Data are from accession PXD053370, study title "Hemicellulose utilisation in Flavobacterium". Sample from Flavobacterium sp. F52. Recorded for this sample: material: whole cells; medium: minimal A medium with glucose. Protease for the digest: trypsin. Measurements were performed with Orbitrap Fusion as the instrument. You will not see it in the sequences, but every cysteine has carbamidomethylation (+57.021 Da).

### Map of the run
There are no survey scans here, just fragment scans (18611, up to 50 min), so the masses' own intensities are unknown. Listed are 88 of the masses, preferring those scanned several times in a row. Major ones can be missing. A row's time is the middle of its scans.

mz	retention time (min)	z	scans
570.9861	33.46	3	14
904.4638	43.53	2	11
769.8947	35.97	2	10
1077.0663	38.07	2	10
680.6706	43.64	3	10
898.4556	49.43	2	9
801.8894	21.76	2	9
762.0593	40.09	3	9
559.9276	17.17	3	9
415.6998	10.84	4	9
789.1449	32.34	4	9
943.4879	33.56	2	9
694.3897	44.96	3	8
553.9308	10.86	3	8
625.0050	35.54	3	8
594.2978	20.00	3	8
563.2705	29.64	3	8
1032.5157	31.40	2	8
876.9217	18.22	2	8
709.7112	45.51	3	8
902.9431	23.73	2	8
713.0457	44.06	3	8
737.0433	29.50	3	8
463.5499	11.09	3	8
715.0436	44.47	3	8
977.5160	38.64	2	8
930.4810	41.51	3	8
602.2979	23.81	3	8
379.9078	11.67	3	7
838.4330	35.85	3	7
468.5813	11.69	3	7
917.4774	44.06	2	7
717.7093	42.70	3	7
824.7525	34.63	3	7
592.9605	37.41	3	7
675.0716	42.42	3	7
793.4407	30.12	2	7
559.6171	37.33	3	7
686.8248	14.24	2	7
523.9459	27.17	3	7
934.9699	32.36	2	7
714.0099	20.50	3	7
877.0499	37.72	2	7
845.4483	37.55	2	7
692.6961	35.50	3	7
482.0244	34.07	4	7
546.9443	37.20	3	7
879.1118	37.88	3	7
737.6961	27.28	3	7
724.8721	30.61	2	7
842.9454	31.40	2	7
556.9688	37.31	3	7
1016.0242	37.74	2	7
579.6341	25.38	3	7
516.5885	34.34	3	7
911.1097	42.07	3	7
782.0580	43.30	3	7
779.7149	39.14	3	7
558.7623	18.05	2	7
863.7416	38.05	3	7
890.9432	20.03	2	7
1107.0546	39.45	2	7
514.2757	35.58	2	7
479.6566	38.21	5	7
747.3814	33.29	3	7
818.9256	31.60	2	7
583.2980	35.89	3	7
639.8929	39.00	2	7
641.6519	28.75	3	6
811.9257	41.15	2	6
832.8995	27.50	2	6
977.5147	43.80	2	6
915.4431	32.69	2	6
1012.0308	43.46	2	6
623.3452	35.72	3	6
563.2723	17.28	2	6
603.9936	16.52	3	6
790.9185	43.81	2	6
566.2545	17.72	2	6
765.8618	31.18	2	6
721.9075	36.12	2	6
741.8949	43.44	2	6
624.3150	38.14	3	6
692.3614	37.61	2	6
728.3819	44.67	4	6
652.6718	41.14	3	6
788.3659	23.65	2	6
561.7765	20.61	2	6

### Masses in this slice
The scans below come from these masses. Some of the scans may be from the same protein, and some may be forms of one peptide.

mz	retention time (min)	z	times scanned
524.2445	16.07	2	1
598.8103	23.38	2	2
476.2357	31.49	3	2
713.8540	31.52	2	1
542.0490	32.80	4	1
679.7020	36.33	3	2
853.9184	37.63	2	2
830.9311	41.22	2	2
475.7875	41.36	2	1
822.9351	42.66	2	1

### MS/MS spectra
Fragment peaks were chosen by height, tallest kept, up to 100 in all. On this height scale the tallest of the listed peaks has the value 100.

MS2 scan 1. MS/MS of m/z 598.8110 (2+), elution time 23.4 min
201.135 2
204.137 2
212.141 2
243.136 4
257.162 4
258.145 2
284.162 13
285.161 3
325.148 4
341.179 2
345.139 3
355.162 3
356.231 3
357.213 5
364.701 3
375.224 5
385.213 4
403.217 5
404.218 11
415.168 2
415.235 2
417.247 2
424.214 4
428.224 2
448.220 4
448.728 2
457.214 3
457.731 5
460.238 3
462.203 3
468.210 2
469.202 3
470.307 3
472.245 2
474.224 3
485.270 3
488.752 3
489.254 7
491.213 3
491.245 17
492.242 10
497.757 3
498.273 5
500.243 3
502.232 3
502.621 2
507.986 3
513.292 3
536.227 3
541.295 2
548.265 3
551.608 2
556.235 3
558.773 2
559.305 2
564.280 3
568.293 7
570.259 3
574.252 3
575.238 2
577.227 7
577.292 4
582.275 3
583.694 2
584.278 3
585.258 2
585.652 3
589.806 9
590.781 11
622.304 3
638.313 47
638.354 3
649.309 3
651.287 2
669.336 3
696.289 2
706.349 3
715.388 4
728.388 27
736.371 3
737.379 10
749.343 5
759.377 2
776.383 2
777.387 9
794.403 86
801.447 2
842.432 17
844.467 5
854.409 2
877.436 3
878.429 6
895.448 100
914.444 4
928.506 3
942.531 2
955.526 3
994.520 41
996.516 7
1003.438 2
Peptide matches:
* TTVTGVFSEQK (confidence 99%)
Explained peaks: 895.448 = y8, 794.403 = y7, 638.313 = y5, 994.520 = y9, 491.245 = y4, 284.162 = b3-H2O, 737.379 = y6, 589.806 = p-H2O(2+), 489.254 = y9-NH3(2+), 878.429 = y8-NH3, 375.224 = a4, 403.217 = b4, 357.213 = internal-VTGV, 257.162 = y2-H2O, 877.436 = y8-H2O, 345.139 = internal-SEQ, 488.752 = y9-H2O(2+), 460.238 = b5, 497.757 = y9(2+), 541.295 = b6-H2O, 258.145 = y2-NH3, 776.383 = y7-H2O, 559.305 = b6

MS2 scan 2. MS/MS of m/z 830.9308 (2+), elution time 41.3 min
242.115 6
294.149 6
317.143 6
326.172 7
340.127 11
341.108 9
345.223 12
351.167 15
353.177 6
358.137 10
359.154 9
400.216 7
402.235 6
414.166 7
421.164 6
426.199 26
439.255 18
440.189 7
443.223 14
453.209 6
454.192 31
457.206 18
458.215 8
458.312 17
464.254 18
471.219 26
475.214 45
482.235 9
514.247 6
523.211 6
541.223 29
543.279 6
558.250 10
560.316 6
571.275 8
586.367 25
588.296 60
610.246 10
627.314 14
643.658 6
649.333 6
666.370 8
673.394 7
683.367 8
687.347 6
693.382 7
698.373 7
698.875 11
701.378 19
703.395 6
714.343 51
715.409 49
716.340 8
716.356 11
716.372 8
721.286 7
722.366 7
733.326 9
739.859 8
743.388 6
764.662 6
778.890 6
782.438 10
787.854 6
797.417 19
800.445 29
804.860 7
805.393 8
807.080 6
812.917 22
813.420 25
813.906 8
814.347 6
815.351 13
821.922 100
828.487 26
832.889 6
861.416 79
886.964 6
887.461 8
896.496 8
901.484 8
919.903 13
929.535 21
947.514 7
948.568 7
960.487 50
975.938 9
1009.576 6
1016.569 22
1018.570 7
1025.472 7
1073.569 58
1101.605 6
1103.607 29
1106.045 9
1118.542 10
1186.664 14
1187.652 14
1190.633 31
Peptide matches:
* ASSNQVLVFSYIGM(ox)K isolated at M+1 (confidence 85%)
Explained peaks: 821.922 = p-NH3(2+), 861.416 = y7, 1073.569 = y9, 714.343 = y6, 960.487 = y8, 797.417 = y7-CH4SO, 464.254 = y4, 351.167 = y3, 627.314 = y5, 698.875 = y12-H2O(2+), 1009.576 = y9-CH4SO, 294.149 = y2

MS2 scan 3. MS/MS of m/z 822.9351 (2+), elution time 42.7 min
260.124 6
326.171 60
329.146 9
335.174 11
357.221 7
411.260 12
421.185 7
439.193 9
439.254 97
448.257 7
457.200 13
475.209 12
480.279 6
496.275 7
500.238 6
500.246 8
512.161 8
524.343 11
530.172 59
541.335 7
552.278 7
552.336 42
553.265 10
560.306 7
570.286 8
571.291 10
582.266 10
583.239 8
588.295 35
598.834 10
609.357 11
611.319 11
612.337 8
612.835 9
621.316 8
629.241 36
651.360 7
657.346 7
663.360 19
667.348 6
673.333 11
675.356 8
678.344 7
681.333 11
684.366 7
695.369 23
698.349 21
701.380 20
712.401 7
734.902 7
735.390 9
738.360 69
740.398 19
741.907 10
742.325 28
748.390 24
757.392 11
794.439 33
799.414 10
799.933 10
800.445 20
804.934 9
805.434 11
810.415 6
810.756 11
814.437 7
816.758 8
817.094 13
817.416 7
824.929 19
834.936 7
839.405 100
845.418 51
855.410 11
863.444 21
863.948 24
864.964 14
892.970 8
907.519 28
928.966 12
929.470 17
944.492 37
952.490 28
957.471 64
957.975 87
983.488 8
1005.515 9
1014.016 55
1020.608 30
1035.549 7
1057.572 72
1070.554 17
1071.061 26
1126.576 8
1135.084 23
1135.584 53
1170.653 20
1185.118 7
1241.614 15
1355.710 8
Peptide matches:
* ASSNQVLVFSYIGMK isolated at M+1 (confidence 85%)
Explained peaks: 1057.572 = y9, 845.418 = y7, 944.492 = y8, 698.349 = y6, 929.470 = b9-NH3, 335.174 = y3, 611.319 = y5, 681.333 = y6-NH3, 448.257 = y4

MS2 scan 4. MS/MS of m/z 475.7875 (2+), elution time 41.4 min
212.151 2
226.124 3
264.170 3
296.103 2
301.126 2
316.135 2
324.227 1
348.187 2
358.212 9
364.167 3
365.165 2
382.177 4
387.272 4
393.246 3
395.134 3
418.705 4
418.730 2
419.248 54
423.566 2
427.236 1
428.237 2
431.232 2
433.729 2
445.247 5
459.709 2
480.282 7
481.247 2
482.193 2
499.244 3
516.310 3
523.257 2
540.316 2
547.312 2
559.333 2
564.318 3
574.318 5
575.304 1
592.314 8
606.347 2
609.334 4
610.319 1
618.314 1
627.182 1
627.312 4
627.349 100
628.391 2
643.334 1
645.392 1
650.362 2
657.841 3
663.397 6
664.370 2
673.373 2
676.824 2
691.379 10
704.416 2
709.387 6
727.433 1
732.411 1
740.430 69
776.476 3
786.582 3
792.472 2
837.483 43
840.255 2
Peptide matches:
* IPIFSFVK (confidence 99%)
Explained peaks: 627.349 = y5, 740.430 = y6, 419.248 = y7(2+), 837.483 = y7, 691.379 = internal-PIFSFV, 358.212 = internal-PIF, 592.314 = internal-PIFSF, 480.282 = y4, 382.177 = internal-FSF, 609.334 = y5-H2O, 393.246 = y3, 540.316 = b5-H2O, 324.227 = b3, 610.319 = y5-NH3

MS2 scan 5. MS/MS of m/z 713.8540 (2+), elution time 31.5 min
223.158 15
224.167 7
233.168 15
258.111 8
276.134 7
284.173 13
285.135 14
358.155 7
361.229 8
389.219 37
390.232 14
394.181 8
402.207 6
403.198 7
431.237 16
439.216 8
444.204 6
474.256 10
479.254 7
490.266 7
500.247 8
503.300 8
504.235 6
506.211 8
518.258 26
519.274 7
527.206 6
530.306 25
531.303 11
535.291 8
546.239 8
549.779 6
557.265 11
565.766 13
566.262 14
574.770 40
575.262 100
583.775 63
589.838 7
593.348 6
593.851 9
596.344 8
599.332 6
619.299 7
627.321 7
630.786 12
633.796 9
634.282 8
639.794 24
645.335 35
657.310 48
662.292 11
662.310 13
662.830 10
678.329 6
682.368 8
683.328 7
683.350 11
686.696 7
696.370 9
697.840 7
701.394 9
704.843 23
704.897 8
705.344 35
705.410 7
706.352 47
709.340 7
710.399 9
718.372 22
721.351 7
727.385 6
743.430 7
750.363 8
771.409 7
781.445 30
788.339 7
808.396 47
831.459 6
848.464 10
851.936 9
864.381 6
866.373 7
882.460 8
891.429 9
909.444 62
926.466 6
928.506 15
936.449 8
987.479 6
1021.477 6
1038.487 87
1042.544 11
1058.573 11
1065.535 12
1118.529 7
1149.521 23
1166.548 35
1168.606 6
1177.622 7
Peptide matches:
* LFQETYDVFHK (confidence 99%)
Explained peaks: 575.262 = y9-NH3(2+), 1038.487 = y8, 583.775 = y9(2+), 909.444 = y7, 657.310 = y10(2+), 808.396 = y6, 574.770 = y9-H2O(2+), 389.219 = b3, 705.344 = p-NH3(2+), 1166.548 = y9, 645.335 = y5, 518.258 = b4, 530.306 = y4, 1149.521 = y9-NH3, 704.843 = p-H2O(2+), 431.237 = y3, 233.168 = a2, 285.135 = internal-FH, 284.173 = y2, 891.429 = y7-H2O, 500.247 = b4-H2O, 361.229 = a3, 627.321 = y5-H2O, 619.299 = b5, 276.134 = internal-FQ, 490.266 = a4, 1021.477 = y8-NH3
Likely interfering peptide: HILDTFAQLQNK (2+), giving 701.394 = y6, 848.464 = y7, 926.466 = b8, 1177.622 = y10

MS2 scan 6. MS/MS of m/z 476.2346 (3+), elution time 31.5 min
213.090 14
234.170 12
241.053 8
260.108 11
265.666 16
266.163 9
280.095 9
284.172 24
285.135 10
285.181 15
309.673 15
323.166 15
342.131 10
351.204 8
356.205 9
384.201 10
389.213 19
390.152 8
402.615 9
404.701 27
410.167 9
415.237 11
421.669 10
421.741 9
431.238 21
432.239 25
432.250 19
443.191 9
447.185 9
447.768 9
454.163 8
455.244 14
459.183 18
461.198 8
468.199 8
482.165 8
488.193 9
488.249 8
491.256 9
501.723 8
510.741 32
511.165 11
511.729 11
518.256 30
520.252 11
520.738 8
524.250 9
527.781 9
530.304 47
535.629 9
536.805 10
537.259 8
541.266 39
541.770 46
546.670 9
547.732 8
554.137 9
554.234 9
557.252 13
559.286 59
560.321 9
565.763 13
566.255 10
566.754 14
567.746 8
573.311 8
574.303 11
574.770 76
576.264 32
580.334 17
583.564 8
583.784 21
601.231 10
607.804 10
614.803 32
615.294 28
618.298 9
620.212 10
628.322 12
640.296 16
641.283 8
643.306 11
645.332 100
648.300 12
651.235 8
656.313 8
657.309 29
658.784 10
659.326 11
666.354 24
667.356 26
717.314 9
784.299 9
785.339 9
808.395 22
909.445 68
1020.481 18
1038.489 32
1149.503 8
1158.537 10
Same neutral mass as scan 5, in a different charge state and at about the same time. The peaks in common include that scan's y3, y4, y5, y6, y7, y8, y9(2+) and y10(2+).
Peptide matches:
* LFQETYDVFHK (confidence 99%)
Explained peaks: 645.332 = y5, 574.770 = y9-H2O(2+), 909.445 = y7, 530.304 = y4, 1038.489 = y8, 510.741 = y8-H2O(2+), 518.256 = b4, 657.309 = y10(2+), 404.701 = y6(2+), 284.172 = y2, 808.395 = y6, 431.238 = y3, 583.784 = y9(2+), 389.213 = b3, 1020.481 = y8-H2O, 323.166 = y5(2+), 648.300 = y10-H2O(2+), 384.201 = internal-VFH, 1149.503 = y9-NH3

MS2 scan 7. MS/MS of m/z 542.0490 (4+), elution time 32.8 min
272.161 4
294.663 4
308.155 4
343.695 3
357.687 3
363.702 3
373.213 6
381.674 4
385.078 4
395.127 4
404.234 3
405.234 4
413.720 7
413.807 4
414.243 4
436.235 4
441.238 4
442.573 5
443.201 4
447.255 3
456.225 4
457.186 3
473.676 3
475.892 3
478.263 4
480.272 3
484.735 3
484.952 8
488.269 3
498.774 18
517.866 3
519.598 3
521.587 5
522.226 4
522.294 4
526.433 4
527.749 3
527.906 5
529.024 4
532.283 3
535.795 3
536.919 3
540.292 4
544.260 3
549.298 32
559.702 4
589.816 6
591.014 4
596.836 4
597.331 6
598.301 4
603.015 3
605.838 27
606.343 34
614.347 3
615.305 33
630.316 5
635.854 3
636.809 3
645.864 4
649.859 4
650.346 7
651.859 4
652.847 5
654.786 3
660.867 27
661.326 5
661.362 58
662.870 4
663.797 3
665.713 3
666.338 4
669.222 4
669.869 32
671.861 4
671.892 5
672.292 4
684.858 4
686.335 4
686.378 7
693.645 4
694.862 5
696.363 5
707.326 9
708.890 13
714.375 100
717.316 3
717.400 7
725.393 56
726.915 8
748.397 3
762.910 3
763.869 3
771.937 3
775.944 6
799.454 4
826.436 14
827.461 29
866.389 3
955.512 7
Peptide matches:
* SRIEEVIQLTGLTPESHKK (confidence 90%)
Explained peaks: 714.375 = b6, 661.362 = y12-NH3(2+), 725.393 = y6, 606.343 = y11(2+) M+1, 615.305 = b5, 669.869 = y12(2+), 549.298 = y10(2+), 827.461 = b7, 605.838 = y11(2+), 660.867 = y12-H2O(2+), 498.774 = y9(2+), 826.436 = y7, 955.512 = b8, 686.378 = a6, 413.720 = y7(2+), 717.400 = y13-H2O(2+), 597.331 = y11-NH3(2+), 775.944 = y14(2+), 696.363 = b6-H2O, 308.155 = b5(2+), 540.292 = y10-H2O(2+), 272.161 = internal-LTG, 596.836 = y11-H2O(2+), 478.263 = b8(2+), 405.234 = b7-H2O(2+), 357.687 = b6(2+), 404.234 = y11(3+)

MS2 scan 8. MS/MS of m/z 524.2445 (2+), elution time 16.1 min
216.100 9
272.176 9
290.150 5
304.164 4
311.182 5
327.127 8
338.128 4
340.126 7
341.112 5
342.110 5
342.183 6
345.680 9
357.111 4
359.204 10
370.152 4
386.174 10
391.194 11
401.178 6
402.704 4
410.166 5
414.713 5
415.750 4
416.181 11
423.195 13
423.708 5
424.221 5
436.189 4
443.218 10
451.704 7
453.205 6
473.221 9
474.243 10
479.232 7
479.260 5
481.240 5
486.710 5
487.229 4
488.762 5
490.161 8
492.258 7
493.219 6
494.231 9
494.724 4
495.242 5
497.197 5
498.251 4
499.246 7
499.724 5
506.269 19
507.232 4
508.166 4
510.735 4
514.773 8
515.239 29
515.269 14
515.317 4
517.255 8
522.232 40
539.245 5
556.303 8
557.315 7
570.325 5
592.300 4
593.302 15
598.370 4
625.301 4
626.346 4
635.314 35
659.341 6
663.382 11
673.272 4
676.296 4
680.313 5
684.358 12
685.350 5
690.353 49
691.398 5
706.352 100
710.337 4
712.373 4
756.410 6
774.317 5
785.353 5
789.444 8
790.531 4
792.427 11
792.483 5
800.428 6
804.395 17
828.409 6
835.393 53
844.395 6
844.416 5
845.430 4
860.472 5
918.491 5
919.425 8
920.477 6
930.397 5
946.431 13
Peptide matches:
* QDNPSFSPR (confidence 99%)
Explained peaks: 690.353 = y6, 515.239 = p-H2O(2+), 506.269 = y4, 804.395 = y7, 593.302 = y5, 359.204 = y3, 345.680 = y6(2+), 216.100 = a2, 272.176 = y2, 327.127 = internal-DNP, 919.425 = y8, 451.704 = y8-NH3(2+), 340.126 = b3-H2O, 342.183 = y3-NH3, 341.112 = b3-NH3, 402.704 = y7(2+)

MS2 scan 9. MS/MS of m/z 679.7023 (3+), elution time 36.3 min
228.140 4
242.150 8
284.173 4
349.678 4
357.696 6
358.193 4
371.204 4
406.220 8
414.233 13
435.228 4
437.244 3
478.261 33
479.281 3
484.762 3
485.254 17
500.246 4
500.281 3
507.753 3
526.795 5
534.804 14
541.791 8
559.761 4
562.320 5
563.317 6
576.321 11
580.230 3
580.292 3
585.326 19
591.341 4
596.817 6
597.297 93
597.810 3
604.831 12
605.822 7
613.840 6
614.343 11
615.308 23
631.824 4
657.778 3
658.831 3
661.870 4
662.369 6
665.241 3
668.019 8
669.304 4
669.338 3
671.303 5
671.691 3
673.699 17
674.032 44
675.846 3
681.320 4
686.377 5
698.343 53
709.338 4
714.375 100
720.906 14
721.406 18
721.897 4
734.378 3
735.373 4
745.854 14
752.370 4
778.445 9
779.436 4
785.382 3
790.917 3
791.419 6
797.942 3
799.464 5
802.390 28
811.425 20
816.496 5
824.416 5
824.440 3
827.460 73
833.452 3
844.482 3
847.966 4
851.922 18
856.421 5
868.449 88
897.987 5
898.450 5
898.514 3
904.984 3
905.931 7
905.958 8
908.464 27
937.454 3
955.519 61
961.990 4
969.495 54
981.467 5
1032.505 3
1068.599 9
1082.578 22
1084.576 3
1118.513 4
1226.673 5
Against scan 7, the neutral mass is about 128.08 Da lighter. The peaks in common include that scan's b5, b6, b6(2+), b7, b8 and b8(2+). Moved by the same mass, divided by the ion's charge: scan 7's y6 to 597.297 (y5 here), y7 to 698.343 (y6 here), y7(2+) to 349.678 (y6(2+) here), y10(2+) to 485.254 (y9(2+) here), y11(2+) to 541.791 (y10(2+) here).
Peptide matches:
* SRIEEVIQLTGLTPESHK (confidence 99%)
Explained peaks: 714.375 = b6, 597.297 = y5, 868.449 = y8, 827.460 = b7, 955.519 = b8, 969.495 = y9, 698.343 = y6, 674.032 = p-NH3(3+), 478.261 = b8(2+), 615.308 = b5, 1082.578 = y10, 811.425 = y7, 585.326 = b10(2+), 721.406 = b13(2+) M+1, 485.254 = y9(2+), 673.699 = p-H2O(3+), 534.804 = b9(2+), 720.906 = b13(2+), 414.233 = b7(2+), 604.831 = b11-H2O(2+), 576.321 = b10-H2O(2+), 1068.599 = b9, 406.220 = y7(2+), 541.791 = y10(2+), 242.150 = internal-IQ, 605.822 = y11(2+), 662.369 = y12(2+), 613.840 = b11(2+), 357.696 = b6(2+), 596.817 = y11-H2O(2+), 686.377 = a6, 1226.673 = b11, 799.464 = a7, 681.320 = y6-NH3, 371.204 = y3, 349.678 = y6(2+), 661.870 = b12-NH3(2+), 284.173 = y2, 500.246 = y4

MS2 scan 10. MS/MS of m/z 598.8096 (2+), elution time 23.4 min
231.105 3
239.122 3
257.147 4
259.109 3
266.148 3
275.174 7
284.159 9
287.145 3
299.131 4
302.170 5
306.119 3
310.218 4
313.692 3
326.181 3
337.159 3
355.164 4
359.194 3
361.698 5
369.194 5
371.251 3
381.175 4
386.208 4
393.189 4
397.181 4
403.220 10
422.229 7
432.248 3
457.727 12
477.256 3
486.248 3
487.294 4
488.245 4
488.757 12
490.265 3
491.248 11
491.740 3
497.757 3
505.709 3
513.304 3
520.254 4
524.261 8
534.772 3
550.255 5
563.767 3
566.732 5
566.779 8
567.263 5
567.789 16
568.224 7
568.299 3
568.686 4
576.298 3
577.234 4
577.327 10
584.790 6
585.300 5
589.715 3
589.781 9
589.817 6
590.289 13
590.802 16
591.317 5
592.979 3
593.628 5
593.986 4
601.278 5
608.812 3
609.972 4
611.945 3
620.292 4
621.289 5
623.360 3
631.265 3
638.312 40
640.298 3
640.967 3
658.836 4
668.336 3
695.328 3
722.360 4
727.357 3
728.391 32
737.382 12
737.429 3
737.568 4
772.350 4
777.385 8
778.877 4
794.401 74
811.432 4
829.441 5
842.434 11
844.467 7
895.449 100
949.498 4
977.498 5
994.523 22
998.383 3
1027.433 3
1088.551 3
Same precursor as scan 1 and at about the same time. The peaks in common include scan 1's b4, y4, y5, y6, y7, y8, y9 and y9(2+).
Peptide matches:
* TTVTGVFSEQK (confidence 99%)
Explained peaks: 895.449 = y8, 794.401 = y7, 638.312 = y5, 994.523 = y9, 590.289 = p-NH3(2+), 737.382 = y6, 488.757 = y9-H2O(2+), 491.248 = y4, 403.220 = b4, 284.159 = b3-H2O, 777.385 = y7-NH3, 275.174 = y2, 621.289 = y5-NH3, 369.194 = y6(2+), 302.170 = b3, 977.498 = y9-NH3, 620.292 = y5-H2O, 386.208 = y3-H2O, 359.194 = internal-TVTG, 497.757 = y9(2+)

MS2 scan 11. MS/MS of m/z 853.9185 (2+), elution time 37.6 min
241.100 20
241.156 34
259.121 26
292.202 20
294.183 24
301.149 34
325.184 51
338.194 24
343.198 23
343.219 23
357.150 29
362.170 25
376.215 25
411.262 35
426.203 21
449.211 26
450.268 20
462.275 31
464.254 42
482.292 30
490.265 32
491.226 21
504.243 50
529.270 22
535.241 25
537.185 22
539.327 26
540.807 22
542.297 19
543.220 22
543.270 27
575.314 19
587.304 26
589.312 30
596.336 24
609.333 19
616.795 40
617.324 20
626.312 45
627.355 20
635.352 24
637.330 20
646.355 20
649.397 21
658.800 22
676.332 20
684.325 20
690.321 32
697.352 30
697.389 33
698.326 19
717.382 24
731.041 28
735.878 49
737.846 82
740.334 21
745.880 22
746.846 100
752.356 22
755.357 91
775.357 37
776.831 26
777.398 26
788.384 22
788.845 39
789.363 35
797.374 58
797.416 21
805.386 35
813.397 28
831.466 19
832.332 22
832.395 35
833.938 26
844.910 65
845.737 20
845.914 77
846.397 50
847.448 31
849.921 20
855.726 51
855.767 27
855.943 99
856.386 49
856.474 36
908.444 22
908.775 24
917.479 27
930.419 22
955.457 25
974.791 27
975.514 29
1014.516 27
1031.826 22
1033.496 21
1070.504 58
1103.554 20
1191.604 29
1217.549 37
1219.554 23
Peptide matches:
* ITQFFDSIEYSTQK (confidence 99%)
Explained peaks: 746.846 = y12(2+), 755.357 = y6, 737.846 = y12-H2O(2+), 844.910 = p-H2O(2+), 1070.504 = y9, 797.374 = y13(2+), 325.184 = b3-H2O, 626.312 = y5, 1217.549 = y10, 490.265 = b4, 376.215 = y3, 955.457 = y8, 343.198 = b3, 752.356 = b6, 788.384 = y13-H2O(2+), 426.203 = y7-NH3(2+), 637.330 = b5, 609.333 = a5

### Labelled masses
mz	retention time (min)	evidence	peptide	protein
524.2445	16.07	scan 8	QDNPSFSPR	Gliding motility protein SprA N-terminal domain-containing protein (A0AAC9CXW1)
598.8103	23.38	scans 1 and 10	TTVTGVFSEQK	Gliding motility protein SprA N-terminal domain-containing protein (A0AAC9CXW1)
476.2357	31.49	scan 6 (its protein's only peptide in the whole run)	LFQETYDVFHK	cysH (rests on one peptide)
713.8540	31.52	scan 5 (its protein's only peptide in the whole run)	LFQETYDVFHK	cysH (rests on one peptide)
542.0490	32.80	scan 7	SRIEEVIQLTGLTPESHKK	Protein involved in gliding motility GldA (A0ABY0L805)
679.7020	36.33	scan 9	SRIEEVIQLTGLTPESHK	Protein involved in gliding motility GldA (A0ABY0L805)
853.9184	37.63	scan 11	ITQFFDSIEYSTQK	-
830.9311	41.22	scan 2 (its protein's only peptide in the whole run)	ASSNQVLVFSYIGM(ox)K isolated at M+1	TonB-linked outer membrane protein, SusC/RagA family (A0ABY0M0M5) (rests on one peptide)
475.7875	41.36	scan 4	IPIFSFVK	Gliding motility protein SprA N-terminal domain-containing protein (A0AAC9CXW1)
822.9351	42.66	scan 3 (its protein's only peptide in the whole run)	ASSNQVLVFSYIGMK isolated at M+1	TonB-linked outer membrane protein, SusC/RagA family (A0ABY0M0M5) (rests on one peptide)

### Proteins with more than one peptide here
- Scans 1, 4, 8 and 10: 3 peptides of Gliding motility protein SprA N-terminal domain-containing protein (BB050_00957, A0AAC9CXW1, Flavobacterium anhuiense). These scans cover residues 154-162, 252-262 and 1833-1840 of its 2400 residues.
- Scans 7 and 9: 2 peptides of Protein involved in gliding motility GldA (SAMN02927916_0414, A0ABY0L805, Flavobacterium anhuiense). These scans cover residues 108-126 of its 298 residues.